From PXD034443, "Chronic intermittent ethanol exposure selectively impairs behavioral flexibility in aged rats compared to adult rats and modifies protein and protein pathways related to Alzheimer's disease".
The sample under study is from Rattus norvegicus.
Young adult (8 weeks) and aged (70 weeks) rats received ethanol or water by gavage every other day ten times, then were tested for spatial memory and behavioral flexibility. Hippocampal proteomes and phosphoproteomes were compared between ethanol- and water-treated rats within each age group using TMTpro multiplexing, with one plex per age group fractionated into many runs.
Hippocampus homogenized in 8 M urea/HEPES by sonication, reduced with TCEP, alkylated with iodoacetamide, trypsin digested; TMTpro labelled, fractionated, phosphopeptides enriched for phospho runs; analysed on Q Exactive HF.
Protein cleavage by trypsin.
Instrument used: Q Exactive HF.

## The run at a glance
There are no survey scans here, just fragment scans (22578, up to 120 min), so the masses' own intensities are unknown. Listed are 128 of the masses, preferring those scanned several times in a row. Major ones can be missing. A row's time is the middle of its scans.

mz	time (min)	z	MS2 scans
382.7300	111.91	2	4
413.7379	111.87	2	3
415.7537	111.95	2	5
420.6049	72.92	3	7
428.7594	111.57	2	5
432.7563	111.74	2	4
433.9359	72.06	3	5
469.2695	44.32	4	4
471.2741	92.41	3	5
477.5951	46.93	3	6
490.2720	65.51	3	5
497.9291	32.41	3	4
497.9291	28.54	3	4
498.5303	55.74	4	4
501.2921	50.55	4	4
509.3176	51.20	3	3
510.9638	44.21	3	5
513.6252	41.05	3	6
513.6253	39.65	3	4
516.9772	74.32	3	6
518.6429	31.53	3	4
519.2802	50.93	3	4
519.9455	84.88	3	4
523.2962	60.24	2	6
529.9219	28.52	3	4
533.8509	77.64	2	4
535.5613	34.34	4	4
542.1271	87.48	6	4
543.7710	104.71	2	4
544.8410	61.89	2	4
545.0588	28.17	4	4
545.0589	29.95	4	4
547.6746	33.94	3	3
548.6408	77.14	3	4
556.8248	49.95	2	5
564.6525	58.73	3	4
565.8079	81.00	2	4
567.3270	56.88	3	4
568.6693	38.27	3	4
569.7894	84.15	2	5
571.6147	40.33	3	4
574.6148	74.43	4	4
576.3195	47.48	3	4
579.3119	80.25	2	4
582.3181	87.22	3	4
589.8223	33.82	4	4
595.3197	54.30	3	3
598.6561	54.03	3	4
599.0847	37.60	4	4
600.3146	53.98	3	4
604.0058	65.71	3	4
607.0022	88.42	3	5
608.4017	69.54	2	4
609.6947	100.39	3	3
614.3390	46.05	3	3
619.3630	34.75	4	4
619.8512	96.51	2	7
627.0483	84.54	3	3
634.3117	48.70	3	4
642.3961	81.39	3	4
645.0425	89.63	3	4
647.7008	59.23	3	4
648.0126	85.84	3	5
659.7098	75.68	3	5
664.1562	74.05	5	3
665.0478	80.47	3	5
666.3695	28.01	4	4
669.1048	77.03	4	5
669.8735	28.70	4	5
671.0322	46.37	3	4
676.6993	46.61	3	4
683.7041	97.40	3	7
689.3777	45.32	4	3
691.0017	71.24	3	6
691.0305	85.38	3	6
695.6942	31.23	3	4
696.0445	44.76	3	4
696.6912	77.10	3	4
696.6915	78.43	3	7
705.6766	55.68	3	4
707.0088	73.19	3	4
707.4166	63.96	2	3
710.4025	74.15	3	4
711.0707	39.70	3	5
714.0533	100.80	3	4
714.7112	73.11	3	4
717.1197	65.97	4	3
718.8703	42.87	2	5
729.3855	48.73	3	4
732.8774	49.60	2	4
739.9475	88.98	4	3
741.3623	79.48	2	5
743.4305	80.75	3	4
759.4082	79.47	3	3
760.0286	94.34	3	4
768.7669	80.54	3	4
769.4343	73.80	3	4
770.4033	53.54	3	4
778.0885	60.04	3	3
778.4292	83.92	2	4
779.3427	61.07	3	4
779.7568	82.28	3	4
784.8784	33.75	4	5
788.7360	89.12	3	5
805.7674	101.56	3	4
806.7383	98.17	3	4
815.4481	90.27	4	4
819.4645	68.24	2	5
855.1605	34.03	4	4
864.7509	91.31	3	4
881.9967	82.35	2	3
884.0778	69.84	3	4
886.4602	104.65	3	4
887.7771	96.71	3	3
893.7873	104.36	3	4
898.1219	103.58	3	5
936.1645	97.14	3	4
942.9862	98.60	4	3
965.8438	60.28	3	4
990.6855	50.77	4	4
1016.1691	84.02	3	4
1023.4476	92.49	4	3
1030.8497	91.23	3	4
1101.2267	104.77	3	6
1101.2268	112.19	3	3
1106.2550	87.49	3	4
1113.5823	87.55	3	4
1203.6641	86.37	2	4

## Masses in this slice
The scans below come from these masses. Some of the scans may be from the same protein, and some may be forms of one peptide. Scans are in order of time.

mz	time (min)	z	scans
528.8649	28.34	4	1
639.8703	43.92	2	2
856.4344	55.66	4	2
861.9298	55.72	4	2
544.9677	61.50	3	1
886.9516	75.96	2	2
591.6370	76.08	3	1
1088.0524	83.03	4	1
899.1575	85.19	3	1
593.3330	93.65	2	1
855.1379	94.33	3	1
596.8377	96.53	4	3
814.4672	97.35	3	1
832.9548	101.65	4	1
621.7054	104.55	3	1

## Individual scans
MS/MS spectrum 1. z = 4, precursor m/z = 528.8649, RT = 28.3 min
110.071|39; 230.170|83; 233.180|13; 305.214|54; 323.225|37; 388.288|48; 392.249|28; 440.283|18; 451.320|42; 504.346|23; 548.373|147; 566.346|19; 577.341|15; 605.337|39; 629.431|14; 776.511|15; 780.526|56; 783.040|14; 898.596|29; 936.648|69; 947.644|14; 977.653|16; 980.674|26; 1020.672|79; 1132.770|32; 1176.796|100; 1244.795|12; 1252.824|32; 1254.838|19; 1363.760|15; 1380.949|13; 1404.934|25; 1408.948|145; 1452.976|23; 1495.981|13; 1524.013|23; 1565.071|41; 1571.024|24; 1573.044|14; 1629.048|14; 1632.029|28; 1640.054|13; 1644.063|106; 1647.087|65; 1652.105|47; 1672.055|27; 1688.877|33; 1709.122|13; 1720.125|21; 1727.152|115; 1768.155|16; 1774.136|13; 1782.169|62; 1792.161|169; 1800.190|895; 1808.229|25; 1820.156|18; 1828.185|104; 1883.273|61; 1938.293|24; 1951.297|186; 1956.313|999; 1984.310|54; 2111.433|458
Candidate sequences:
1) [+304.2071]-KAK[+304.2071]PVK[+304.2071]PK[+304.2071] - 65%
2) K[+304.2071]AK[+304.2071]PVK[+304.2071]PK[+304.2071] - 15%
3) none of these - 20%
Protein: Histone H1.0 (H1-0, P43278)
Ions assigned for the leading candidate:
y1: 451.320
y2: 548.373
y3: 980.674
y5: 1176.796
b2: 504.346
b3: 936.648
b5: 1132.770
b6: 1565.071
b6^2+: 783.040
tag ion: 305.214

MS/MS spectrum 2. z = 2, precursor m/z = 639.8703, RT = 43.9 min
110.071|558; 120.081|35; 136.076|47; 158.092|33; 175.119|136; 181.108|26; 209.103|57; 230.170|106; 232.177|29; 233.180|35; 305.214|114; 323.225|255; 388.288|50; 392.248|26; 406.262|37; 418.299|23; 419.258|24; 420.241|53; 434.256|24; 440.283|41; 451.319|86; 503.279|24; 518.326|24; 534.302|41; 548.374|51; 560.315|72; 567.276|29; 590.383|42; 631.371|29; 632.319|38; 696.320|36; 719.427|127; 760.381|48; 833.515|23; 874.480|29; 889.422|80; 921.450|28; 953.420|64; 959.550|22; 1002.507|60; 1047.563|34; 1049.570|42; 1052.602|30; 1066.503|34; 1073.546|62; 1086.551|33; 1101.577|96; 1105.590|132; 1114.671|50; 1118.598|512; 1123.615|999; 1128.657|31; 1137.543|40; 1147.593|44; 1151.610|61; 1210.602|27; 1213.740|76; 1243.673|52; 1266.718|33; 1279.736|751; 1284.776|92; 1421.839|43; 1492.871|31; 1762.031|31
Candidate sequences:
1) [+304.2071]-TLAEINASR - 90%
Protein: Cytoplasmic dynein 1 intermediate chain 2 (Dync1i2, Q62871)
Ions assigned:
y1: 175.119
y5: 560.315
b1: 406.262
b3: 590.383
b4: 719.427
y1-17: 158.092
tag ion: 305.214

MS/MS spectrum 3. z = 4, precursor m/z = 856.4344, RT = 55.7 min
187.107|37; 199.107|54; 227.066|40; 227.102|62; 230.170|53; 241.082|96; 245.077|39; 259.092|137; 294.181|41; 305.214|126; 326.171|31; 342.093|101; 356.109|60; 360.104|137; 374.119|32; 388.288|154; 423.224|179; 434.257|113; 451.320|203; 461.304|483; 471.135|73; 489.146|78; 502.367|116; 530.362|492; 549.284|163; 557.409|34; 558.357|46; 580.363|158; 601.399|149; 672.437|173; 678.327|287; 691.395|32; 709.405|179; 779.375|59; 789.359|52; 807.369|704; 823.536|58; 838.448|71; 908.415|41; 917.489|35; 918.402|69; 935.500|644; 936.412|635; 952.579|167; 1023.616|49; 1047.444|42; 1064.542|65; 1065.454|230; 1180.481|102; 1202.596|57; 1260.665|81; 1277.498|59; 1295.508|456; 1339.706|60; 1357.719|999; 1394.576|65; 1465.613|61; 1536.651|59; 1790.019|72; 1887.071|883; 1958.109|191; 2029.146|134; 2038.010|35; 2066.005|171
Candidate sequences:
1) [+304.2071]-EDEEEEDDVAAPK[+304.2071]PPVEPEEEK[+304.2071] - 99%
Protein: Cytoplasmic dynein 1 intermediate chain 2 (Dync1i2, Q62871)
Ions assigned:
y1: 451.320
y2: 580.363
y3: 709.405
y4: 838.448
y5: 935.500
y6: 1064.542
y8: 1260.665
y9: 1357.719
y10: 1790.019
y11: 1887.071
y12: 1958.109
y13: 2029.146
b1: 434.257
b2: 549.284
b3: 678.327
b4: 807.369
b5: 936.412
b6: 1065.454
b7: 1180.481
b8: 1295.508
b9: 1394.576
b10: 1465.613
b11: 1536.651
b13: 2066.005
y3-18: 691.395
y5-18: 917.489
y9-18: 1339.706
b4-18: 789.359
b5-18: 918.402
b6-18: 1047.444
b8-18: 1277.498
a4: 779.375
a5: 908.415
a13: 2038.010
int(EP-28): 199.107
int(DE-18): 227.066
int(EP): 227.102
int(EE-18): 241.082
int(DE): 245.077
int(EE): 259.092
int(PPV): 294.181
int(PVE): 326.171
int(EDD-18): 342.093
int(DEE-18): 356.109
int(EDD): 360.104
int(DEE): 374.119
int(PPVE): 423.224
int(EEDD): 489.146
int(PK[+304.2071]-28): 502.367
int(PK[+304.2071]): 530.362
int(APK[+304.2071]): 601.399
int(AAPK[+304.2071]): 672.437
int(PK[+304.2071]PPV): 823.536
int(PK[+304.2071]PPVE): 952.579
tag ion: 305.214

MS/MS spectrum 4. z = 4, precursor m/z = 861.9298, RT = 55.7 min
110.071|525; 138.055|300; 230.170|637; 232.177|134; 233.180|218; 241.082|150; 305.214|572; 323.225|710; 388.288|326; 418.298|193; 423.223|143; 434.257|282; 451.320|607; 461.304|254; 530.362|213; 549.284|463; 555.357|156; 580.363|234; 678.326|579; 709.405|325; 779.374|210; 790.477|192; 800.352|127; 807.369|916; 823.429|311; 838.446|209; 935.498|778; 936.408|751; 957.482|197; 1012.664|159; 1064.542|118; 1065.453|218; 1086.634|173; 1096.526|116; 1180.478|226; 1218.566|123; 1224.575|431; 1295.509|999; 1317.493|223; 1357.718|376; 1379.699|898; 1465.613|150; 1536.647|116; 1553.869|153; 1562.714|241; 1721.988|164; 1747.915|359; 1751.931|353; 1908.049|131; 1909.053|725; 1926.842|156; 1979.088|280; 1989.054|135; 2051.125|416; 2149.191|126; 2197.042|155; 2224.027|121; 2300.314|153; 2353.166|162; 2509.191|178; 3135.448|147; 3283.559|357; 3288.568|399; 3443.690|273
Against scan 3, the neutral mass is about 21.98 Da heavier. Shared peaks include that scan's b8, b10, b11, y1, y2, y3, y4 and y5. Moved by the same mass: that scan's y9 to 1379.699, y11 to 1909.053, y13 to 2051.125.
Candidate sequences:
1) [+304.2071]-EDEEEEDDVAAPK[+304.2071]PPVEPEEEK[+304.2071] plus a sodium ion in place of a proton (+21.982 Da), site not determined - 90%
Protein: Cytoplasmic dynein 1 intermediate chain 2 (Dync1i2, Q62871)
Ions assigned:
y1: 451.320
y2: 580.363
y3: 709.405
y4: 838.446
y5: 935.498
y9: 1379.699
y11: 1909.053
y13: 2051.125
b1: 434.257
b2: 549.284
b3: 678.326
b4: 807.369
b5: 936.408
b6: 1065.453
b7: 1180.478
b8: 1295.509
b10: 1465.613
b11: 1536.647
a4: 779.374
int(PK[+304.2071]): 530.362
tag ion: 305.214

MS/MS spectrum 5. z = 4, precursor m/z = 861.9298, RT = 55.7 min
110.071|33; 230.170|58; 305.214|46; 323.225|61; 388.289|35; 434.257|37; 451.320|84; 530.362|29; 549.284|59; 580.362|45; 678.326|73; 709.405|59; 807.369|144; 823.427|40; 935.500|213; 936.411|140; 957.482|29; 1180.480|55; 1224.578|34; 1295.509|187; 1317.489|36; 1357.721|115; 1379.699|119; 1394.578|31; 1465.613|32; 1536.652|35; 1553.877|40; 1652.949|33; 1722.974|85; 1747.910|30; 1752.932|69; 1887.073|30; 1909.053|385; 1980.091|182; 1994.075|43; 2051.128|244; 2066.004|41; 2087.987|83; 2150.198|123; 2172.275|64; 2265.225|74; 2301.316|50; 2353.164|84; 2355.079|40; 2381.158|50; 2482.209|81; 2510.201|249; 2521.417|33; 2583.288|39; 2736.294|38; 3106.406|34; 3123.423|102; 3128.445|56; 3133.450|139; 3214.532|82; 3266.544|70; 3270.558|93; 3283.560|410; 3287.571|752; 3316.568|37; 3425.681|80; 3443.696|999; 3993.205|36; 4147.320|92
The same precursor as scan 4 and at about the same time. Recurring here: that scan's b11, y1, y2, y3, y5, y9, y11 and y13.
Candidate sequences:
1) [+304.2071]-EDEEEEDDVAAPK[+304.2071]PPVEPEEEK[+304.2071] and a sodium ion in place of a proton (+21.982 Da), position not fixed by the fragments - 90%
Protein: Cytoplasmic dynein 1 intermediate chain 2 (Dync1i2, Q62871)
Ions assigned:
y1: 451.320
y2: 580.362
y3: 709.405
y5: 935.500
y9: 1379.699
y11: 1909.053
y12: 1980.091
y13: 2051.128
y14: 2150.198
y15: 2265.225
b1: 434.257
b2: 549.284
b3: 678.326
b4: 807.369
b5: 936.411
b7: 1180.480
b8: 1295.509
b9: 1394.578
b10: 1465.613
b11: 1536.652
b13: 2066.004
b17: 2510.201
b19: 2736.294
a17: 2482.209
tag ion: 305.214

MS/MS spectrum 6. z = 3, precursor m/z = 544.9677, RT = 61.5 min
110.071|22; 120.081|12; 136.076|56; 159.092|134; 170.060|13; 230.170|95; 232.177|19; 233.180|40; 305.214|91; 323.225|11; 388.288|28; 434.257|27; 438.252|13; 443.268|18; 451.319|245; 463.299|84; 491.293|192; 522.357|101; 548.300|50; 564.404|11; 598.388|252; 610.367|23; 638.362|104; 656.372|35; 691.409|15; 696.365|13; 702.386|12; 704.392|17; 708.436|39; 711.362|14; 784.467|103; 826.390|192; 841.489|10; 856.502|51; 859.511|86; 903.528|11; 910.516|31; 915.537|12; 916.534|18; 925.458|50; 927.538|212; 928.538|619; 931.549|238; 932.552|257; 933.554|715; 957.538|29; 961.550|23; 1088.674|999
Candidate sequences:
1) [+304.2071]-ENYDVWAK[+304.2071] - 99%
Protein: Rho GTPase activating protein 25 (Arhgap25, A0A8I6A5M6)
Ions assigned:
y1: 451.319
y2: 522.357
y3: 708.436
b1: 434.257
b2: 548.300
b3: 711.362
b4: 826.390
b5: 925.458
y3-17: 691.409
imm(Y): 136.076
imm(W): 159.092
tag ion: 305.214

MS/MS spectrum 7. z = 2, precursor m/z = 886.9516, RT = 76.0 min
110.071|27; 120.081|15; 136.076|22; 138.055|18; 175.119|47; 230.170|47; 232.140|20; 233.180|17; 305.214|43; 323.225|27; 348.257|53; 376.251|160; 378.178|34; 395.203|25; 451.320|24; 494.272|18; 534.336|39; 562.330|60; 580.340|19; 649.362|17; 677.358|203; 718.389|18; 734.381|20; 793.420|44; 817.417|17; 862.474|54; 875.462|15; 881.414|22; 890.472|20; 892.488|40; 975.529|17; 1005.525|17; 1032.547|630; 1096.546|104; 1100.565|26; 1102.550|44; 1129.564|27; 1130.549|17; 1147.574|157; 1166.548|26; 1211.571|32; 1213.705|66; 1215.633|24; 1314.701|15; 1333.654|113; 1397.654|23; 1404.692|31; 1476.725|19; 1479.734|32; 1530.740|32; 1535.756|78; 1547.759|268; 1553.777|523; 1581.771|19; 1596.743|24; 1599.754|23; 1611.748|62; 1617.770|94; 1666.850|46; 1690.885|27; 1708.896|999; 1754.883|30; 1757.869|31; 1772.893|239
Candidate sequences:
1) [+304.2071]-AWN[+0.9840]GM[+15.9949]VGELVYGR - 99%
Protein: Glutamate receptor 1 (Gria1, P19490)
Ions assigned:
y1: 175.119
y2: 232.140
y3: 395.203
y4: 494.272
y7: 793.420
y8: 892.488
y10: 1096.546
y11: 1211.571
y12: 1397.654
b1: 376.251
b2: 562.330
b3: 677.358
b4: 734.381
b5: 881.414
b8: 1166.548
y3-17: 378.178
y6-18: 718.389
y8-17: 875.462
y9-64: 975.529
y10-64: 1032.547
y11-64: 1147.574
y12-64: 1333.654
b5-64: 817.417
b8-64: 1102.550
b9-64: 1215.633
b10-64: 1314.701
b12-17: 1581.771
a1: 348.257
a2: 534.336
a3: 649.362
prec: 1772.893
imm(Y): 136.076
tag ion: 305.214

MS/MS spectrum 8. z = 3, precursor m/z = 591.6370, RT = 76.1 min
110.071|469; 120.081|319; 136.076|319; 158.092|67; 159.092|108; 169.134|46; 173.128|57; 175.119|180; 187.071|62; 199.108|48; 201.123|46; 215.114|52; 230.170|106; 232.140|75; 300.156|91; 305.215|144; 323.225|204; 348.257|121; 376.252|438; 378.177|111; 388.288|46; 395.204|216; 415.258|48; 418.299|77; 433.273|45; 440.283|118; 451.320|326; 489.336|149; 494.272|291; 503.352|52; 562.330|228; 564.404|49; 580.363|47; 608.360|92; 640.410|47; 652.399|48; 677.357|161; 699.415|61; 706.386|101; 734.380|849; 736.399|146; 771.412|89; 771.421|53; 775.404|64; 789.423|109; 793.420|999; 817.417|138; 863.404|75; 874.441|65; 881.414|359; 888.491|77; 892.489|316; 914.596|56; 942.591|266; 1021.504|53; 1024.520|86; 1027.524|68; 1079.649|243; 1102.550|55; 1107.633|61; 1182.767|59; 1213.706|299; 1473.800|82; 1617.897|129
Same neutral mass as scan 7, at another charge and at about the same time. Recurring here: scan 7's b4, b5, y1, y2, y3, y4, y7 and y8.
Candidate sequences:
1) [+304.2071]-AWN[+0.9840]GM[+15.9949]VGELVYGR - 99%
Protein: Glutamate receptor 1 (Gria1, P19490)
Ions assigned:
y1: 175.119
y2: 232.140
y3: 395.204
y4: 494.272
y6: 736.399
y7: 793.420
y8: 892.489
b1: 376.252
b2: 562.330
b3: 677.357
b4: 734.380
b5: 881.414
y1-17: 158.092
y2-17: 215.114
y3-17: 378.177
y7-18: 775.404
y9-18: 1021.504
b5-64: 817.417
b5-18: 863.404
b8-64: 1102.550
a1: 348.257
a4: 706.386
int(GE): 187.071
int(GEL): 300.156
imm(Y): 136.076
imm(W): 159.092
tag ion: 305.215

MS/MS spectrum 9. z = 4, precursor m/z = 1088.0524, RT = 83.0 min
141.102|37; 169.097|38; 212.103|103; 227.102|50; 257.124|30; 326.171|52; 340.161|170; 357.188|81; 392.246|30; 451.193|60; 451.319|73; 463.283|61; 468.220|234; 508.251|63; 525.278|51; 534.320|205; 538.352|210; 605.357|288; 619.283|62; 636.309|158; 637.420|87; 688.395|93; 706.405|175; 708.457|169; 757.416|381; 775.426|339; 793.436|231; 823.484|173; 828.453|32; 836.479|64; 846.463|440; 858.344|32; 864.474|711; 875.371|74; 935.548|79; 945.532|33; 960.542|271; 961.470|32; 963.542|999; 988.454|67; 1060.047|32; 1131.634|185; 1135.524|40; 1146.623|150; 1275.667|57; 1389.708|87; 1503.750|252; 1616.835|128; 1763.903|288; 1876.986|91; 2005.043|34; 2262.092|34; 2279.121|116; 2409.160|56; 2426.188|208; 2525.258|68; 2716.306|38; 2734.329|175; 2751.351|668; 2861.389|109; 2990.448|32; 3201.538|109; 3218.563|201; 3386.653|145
Candidate sequences:
1) [+304.2071]-SAAATSAVPAPNQQPEVFC[+57.0215]NQIFINNEWHDAVSK[+304.2071] - 99%
Protein: Aldehyde dehydrogenase, mitochondrial (Aldh2, P11884)
Ions assigned:
y1: 451.319
y2: 538.352
y3: 637.420
y4: 708.457
y5: 823.484
y6: 960.542
y7: 1146.623
y8: 1275.667
y9: 1389.708
y10: 1503.750
y11: 1616.835
y12: 1763.903
y13: 1876.986
y14: 2005.043
y15^2+: 1060.047
y16: 2279.121
y17: 2426.188
y18: 2525.258
y20: 2751.351
y24: 3218.563
y26: 3386.653
b1: 392.246
b2: 463.283
b3: 534.320
b4: 605.357
b5: 706.405
b6: 793.436
b7: 864.474
b8: 963.542
b10: 1131.634
y16-17: 2262.092
y17-17: 2409.160
y20-17: 2734.329
y21-18: 2861.389
y22-17: 2990.448
y24-17: 3201.538
b5-18: 688.395
b6-18: 775.426
b7-18: 846.463
b8-18: 945.532
a7: 836.479
a8: 935.548
int(PA-28): 141.102
int(PA): 169.097
int(PN): 212.103
int(PE): 227.102
int(QQ): 257.124
int(PEV): 326.171
int(PNQ): 340.161
int(PNQQ): 468.220
int(PAPNQ): 508.251
int(PAPNQQ): 636.309

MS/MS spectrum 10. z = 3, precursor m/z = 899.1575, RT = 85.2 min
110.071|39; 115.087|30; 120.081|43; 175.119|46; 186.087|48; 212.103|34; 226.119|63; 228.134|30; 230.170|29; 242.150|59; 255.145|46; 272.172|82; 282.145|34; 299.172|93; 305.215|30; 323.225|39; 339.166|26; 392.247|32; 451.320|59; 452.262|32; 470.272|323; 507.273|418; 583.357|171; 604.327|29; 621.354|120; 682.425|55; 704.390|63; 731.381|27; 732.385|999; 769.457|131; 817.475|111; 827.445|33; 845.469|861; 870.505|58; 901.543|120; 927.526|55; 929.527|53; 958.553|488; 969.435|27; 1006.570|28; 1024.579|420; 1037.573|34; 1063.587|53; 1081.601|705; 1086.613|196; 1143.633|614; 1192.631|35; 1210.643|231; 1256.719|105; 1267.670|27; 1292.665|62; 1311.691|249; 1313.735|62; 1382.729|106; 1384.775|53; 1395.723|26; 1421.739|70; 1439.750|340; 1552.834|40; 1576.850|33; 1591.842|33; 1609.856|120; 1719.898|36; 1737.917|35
Candidate sequences:
1) [+304.2071]-SDPQILQGLGATEGPGTSVLPTPR - 99%
Protein: Melanoma-associated antigen E1 (Magee1, A1A5P9)
Ions assigned:
y1: 175.119
y2: 272.172
y4: 470.272
y5: 583.357
y6: 682.425
y7: 769.457
y8: 870.505
y9: 927.526
y10: 1024.579
y11: 1081.601
y12: 1210.643
y13: 1311.691
y14: 1382.729
y15: 1439.750
y16: 1552.834
y17: 1609.856
y18: 1737.917
b1: 392.247
b2: 507.273
b3: 604.327
b4: 732.385
b5: 845.469
b6: 958.553
b7: 1086.613
b8: 1143.633
b9: 1256.719
b10: 1313.735
b11: 1384.775
y2-17: 255.145
y4-18: 452.262
y10-18: 1006.570
y11-18: 1063.587
y12-18: 1192.631
y15-18: 1421.739
y17-18: 1591.842
y18-18: 1719.898
y21-18^2+: 1037.573
a4: 704.390
a5: 817.475
int(QG): 186.087
int(GPG): 212.103
int(PQ): 226.119
int(GLG): 228.134
int(QI): 242.150
int(LQG): 299.172
tag ion: 305.215

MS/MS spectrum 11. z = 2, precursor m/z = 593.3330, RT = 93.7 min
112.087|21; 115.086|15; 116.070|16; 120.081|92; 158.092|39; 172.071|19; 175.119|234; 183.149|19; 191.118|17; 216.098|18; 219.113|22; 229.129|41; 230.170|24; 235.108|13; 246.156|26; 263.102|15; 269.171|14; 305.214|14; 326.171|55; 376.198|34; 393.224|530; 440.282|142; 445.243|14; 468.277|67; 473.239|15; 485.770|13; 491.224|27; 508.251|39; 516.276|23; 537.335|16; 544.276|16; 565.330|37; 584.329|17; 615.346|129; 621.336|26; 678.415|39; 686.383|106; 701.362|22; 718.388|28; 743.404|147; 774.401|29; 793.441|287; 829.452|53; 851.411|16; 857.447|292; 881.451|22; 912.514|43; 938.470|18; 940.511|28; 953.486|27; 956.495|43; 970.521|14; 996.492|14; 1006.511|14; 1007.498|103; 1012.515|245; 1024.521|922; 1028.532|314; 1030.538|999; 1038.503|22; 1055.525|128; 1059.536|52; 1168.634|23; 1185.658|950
Candidate sequences:
1) [+304.2071]-YPLDFAR - 99%
Protein: ADP/ATP translocase 1 (Slc25a4, Q05962) (or a close relative)
Ions assigned:
y1: 175.119
y2: 246.156
y3: 393.224
y4: 508.251
y5: 621.336
y6: 718.388
b1: 468.277
b2: 565.330
b3: 678.415
b4: 793.441
b5: 940.511
y1-17: 158.092
y2-17: 229.129
y3-17: 376.198
y4-17: 491.224
y6-17: 701.362
a1: 440.282
a2: 537.335
a5: 912.514
prec-18^2+: 584.329
prec: 1185.658
int(PLD): 326.171
int(PLDF): 473.239
int(PLDFA): 544.276
imm(R-17): 112.087
imm(F): 120.081
tag ion: 305.214

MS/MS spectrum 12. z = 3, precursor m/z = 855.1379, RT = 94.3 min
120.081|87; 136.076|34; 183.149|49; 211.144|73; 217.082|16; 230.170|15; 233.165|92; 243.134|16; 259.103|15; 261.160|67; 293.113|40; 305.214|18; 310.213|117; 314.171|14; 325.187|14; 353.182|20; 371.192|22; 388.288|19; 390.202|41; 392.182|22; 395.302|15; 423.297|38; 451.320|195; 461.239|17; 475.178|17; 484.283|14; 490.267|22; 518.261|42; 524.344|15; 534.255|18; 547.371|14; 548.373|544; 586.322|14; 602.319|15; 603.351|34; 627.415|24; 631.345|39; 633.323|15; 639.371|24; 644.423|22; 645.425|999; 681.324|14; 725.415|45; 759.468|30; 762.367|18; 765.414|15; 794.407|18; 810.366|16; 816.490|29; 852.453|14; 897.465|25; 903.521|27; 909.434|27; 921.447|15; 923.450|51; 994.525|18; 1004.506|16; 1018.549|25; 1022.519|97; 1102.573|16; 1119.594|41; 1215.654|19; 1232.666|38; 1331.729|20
Candidate sequences:
1) FLEAGIYEVPIVITDSGNPPK[+304.2071] - 99%
Protein: Cadherin-2 (Cdh2, A6J2E5)
Ions assigned:
y1: 451.320
y2: 548.373
y3: 645.425
y4: 759.468
y5: 816.490
y6: 903.521
y7: 1018.549
b2: 261.160
b3: 390.202
b4: 461.239
b5: 518.261
b6: 631.345
b7: 794.407
b8: 923.450
b9: 1022.519
b11: 1232.666
b12: 1331.729
y3-18: 627.415
y8-17: 1102.573
y9-17: 1215.654
b9-18: 1004.506
a2: 233.165
a5: 490.267
a6: 603.351
a9: 994.525
int(PI-28): 183.149
int(PI): 211.144
int(TD): 217.082
int(LE): 243.134
int(SGN): 259.103
int(YE): 293.113
int(VPI): 310.213
int(LEA): 314.171
int(LEAG): 371.192
int(YEV): 392.182
int(PIVI): 423.297
int(PIVIT): 524.344
int(PIVITD): 639.371
imm(F): 120.081
imm(Y): 136.076
tag ion: 305.214

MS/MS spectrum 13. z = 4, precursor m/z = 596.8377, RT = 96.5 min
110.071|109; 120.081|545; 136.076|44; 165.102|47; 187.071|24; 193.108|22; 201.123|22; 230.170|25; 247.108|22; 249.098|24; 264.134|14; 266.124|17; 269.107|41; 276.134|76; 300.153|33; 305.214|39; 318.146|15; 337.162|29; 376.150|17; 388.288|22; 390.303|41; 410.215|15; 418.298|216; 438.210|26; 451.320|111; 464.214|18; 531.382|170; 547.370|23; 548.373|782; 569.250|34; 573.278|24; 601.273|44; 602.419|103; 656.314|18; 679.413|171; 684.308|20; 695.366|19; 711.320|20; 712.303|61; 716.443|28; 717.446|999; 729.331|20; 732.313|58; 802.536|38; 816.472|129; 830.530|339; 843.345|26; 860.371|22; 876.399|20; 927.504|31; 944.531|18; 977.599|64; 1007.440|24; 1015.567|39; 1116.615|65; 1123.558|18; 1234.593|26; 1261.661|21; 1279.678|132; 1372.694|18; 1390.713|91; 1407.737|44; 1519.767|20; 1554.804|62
Candidate sequences:
1) [+304.2071]-IIADIFQYTAQHMPK[+304.2071] - 99%
Protein: Methylmalonyl-CoA mutase, mitochondrial (Mmut, D3ZKG1)
Ions assigned:
y1: 451.320
y2: 548.373
y3: 679.413
y4: 816.472
y5: 944.531
y6: 1015.567
y7: 1116.615
y8: 1279.678
y9: 1407.737
y10: 1554.804
b1: 418.298
b2: 531.382
b3: 602.419
b4: 717.446
b5: 830.530
b6: 977.599
y5-17: 927.504
y8-18: 1261.661
y9-17: 1390.713
y9-18^2+: 695.366
a1: 390.303
a5: 802.536
int(AD): 187.071
int(QH): 266.124
int(HM): 269.107
int(FQ): 276.134
int(IAD): 300.153
int(AQH): 337.162
int(TAQH): 438.210
int(QYTA): 464.214
imm(H): 110.071
imm(F): 120.081
imm(Y): 136.076
tag ion: 305.214

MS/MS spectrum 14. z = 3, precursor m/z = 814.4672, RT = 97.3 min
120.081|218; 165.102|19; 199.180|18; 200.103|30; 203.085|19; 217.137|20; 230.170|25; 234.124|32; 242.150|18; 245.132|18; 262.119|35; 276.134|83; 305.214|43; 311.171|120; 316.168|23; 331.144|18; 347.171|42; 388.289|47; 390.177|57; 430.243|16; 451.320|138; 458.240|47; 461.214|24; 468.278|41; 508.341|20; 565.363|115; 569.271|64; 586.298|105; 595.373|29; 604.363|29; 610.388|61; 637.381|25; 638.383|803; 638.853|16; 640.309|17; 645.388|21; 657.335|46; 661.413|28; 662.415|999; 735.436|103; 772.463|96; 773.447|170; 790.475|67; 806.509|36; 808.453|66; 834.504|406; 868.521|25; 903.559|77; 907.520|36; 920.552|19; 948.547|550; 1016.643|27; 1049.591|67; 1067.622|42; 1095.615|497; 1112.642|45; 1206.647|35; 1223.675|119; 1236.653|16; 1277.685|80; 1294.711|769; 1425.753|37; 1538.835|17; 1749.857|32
Candidate sequences:
1) [+304.2071]-YGLPVNFQAMLLQPNK[+304.2071] - 99%
Protein: V-type proton ATPase subunit C 1 (Atp6v1c1, Q5FVI6)
Ions assigned:
y1: 451.320
y2: 565.363
y3: 662.415
y4: 790.475
y5: 903.559
y6: 1016.643
b1: 468.278
b3: 638.383
b4: 735.436
b5: 834.504
b6: 948.547
b7: 1095.615
b8: 1223.675
b9: 1294.711
b10: 1425.753
b11: 1538.835
y3-17: 645.388
y4-18: 772.463
y4-17: 773.447
b8-17: 1206.647
b9-17: 1277.685
a3: 610.388
a5: 806.509
a6: 920.552
a7: 1067.622
int(QA): 200.103
int(AM): 203.085
int(ML-28): 217.137
int(NF-28): 234.124
int(LQ): 242.150
int(ML): 245.132
int(NF): 262.119
int(FQ): 276.134
int(PVN): 311.171
int(AML): 316.168
int(QAM): 331.144
int(FQA): 347.171
int(NFQ): 390.177
int(PVNF): 458.240
int(NFQA): 461.214
int(PVNFQ): 586.298
int(PVNFQA): 657.335
imm(F): 120.081
tag ion: 305.214

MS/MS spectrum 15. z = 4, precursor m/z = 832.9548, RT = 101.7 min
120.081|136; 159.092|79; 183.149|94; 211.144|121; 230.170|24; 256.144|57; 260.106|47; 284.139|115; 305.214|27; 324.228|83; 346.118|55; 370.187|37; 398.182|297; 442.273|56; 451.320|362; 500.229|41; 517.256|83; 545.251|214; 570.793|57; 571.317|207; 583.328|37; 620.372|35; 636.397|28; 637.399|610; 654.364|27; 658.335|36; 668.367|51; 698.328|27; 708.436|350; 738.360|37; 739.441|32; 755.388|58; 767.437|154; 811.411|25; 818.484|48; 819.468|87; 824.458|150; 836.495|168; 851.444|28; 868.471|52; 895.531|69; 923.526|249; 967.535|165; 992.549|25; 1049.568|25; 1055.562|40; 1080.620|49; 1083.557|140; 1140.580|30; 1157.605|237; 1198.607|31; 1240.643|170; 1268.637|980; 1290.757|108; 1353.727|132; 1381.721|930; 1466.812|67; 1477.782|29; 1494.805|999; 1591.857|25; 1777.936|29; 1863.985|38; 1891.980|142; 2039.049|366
Candidate sequences:
1) [+304.2071]-HEPVGVC[+57.0215]GQIIPWNFPLLMQAWK[+304.2071] - 99%
Protein: Aldehyde dehydrogenase, mitochondrial (Aldh2, P11884)
Ions assigned:
y1: 451.320
y2: 637.399
y3: 708.436
y4: 836.495
y5: 967.535
y6: 1080.620
y8: 1290.757
b1: 442.273
b2: 571.317
b3: 668.367
b4: 767.437
b5: 824.458
b6: 923.526
b7: 1083.557
b8: 1140.580
b8^2+: 570.793
b9: 1268.637
b10: 1381.721
b11: 1494.805
b12: 1591.857
b13: 1777.936
b14: 1891.980
b15: 2039.049
y2-17: 620.372
y4-18: 818.484
y4-17: 819.468
b11-17: 1477.782
a4: 739.441
a6: 895.531
a7: 1055.562
a9: 1240.643
a10: 1353.727
a11: 1466.812
a14: 1863.985
int(IP-28): 183.149
int(IP): 211.144
int(PW-28): 256.144
int(VC[+57.0215]): 260.106
int(PW): 284.139
int(IIP): 324.228
int(C[+57.0215]GQ): 346.118
int(PWN): 398.182
int(PWNF): 545.251
int(PLLMQ): 583.328
int(PLLMQA): 654.364
int(PWNFPL): 755.388
imm(F): 120.081
imm(W): 159.092
tag ion: 305.214

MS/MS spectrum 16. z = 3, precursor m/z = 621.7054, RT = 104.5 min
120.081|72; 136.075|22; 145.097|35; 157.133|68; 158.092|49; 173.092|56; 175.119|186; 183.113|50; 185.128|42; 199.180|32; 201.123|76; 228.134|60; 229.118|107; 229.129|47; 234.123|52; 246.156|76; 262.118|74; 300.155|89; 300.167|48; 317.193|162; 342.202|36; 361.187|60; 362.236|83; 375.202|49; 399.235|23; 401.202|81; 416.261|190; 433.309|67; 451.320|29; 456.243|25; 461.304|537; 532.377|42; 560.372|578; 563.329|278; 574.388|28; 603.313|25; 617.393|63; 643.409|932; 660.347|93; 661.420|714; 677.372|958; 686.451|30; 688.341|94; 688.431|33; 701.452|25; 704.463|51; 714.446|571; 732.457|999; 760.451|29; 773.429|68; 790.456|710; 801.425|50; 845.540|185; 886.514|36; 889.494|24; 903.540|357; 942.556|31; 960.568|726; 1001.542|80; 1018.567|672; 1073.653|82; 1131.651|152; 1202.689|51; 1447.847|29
Candidate sequences:
1) [+304.2071]-GVVTAIDLLNFVAAR - 99%
Protein: Cystathionine beta-synthase (Cbs, P32232)
Ions assigned:
y1: 175.119
y2: 246.156
y3: 317.193
y4: 416.261
y5: 563.329
y6: 677.372
y7: 790.456
y8: 903.540
y9: 1018.567
y10: 1131.651
y11: 1202.689
b1: 362.236
b2: 461.304
b3: 560.372
b4: 661.420
b5: 732.457
b6: 845.540
b7: 960.568
b8: 1073.653
b11: 1447.847
y1-17: 158.092
y2-17: 229.129
y3-17: 300.167
y4-17: 399.235
y6-17: 660.347
y7-17: 773.429
y8-17: 886.514
y9-17: 1001.542
b4-18: 643.409
b5-18: 714.446
b7-18: 942.556
a2: 433.309
a3: 532.377
a5: 704.463
int(TA-28): 145.097
int(AI-28): 157.133
int(TA): 173.092
int(VT-18): 183.113
int(AI): 185.128
int(VT): 201.123
int(LN): 228.134
int(ID): 229.118
int(NF-28): 234.123
int(NF): 262.118
int(AID): 300.155
int(IDL): 342.202
int(NFV): 361.187
int(LNF): 375.202
int(TAID): 401.202
int(DLLN): 456.243
imm(F): 120.081

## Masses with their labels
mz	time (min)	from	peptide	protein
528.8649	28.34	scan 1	[+304.2071]-KAK[+304.2071]PVK[+304.2071]PK[+304.2071] (site uncertain)	H1-0
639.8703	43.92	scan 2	[+304.2071]-TLAEINASR	Dync1i2
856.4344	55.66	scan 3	[+304.2071]-EDEEEEDDVAAPK[+304.2071]PPVEPEEEK[+304.2071]	Dync1i2
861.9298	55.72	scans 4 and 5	[+304.2071]-EDEEEEDDVAAPK[+304.2071]PPVEPEEEK[+304.2071] with a sodium ion in place of a proton (+21.982 Da); the site is not settled	Dync1i2
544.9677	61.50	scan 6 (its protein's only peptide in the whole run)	[+304.2071]-ENYDVWAK[+304.2071]	Arhgap25 (rests on one peptide)
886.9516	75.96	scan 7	[+304.2071]-AWN[+0.9840]GM[+15.9949]VGELVYGR	Gria1
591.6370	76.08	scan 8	[+304.2071]-AWN[+0.9840]GM[+15.9949]VGELVYGR	Gria1
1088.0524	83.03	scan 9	[+304.2071]-SAAATSAVPAPNQQPEVFC[+57.0215]NQIFINNEWHDAVSK[+304.2071]	Aldh2
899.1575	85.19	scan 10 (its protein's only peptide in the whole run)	[+304.2071]-SDPQILQGLGATEGPGTSVLPTPR	Magee1 (rests on one peptide)
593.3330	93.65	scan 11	[+304.2071]-YPLDFAR	Slc25a4 (or a close relative)
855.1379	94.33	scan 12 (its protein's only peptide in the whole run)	FLEAGIYEVPIVITDSGNPPK[+304.2071]	Cdh2 (rests on one peptide)
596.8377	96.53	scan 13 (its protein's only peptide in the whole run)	[+304.2071]-IIADIFQYTAQHMPK[+304.2071]	Mmut (rests on one peptide)
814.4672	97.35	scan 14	[+304.2071]-YGLPVNFQAMLLQPNK[+304.2071]	Atp6v1c1
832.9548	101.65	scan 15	[+304.2071]-HEPVGVC[+57.0215]GQIIPWNFPLLMQAWK[+304.2071]	Aldh2
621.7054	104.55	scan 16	[+304.2071]-GVVTAIDLLNFVAAR	Cbs

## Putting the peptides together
- Scans 2, 3, 4 and 5: 2 peptides of Cytoplasmic dynein 1 intermediate chain 2 (Dync1i2, Q62871). These scans cover residues 170-191 and 617-625 of its 638 residues.
- Scans 9 and 15: 2 peptides of Aldehyde dehydrogenase, mitochondrial (Aldh2, P11884). These scans cover residues 20-53 and 175-197 of its 519 residues.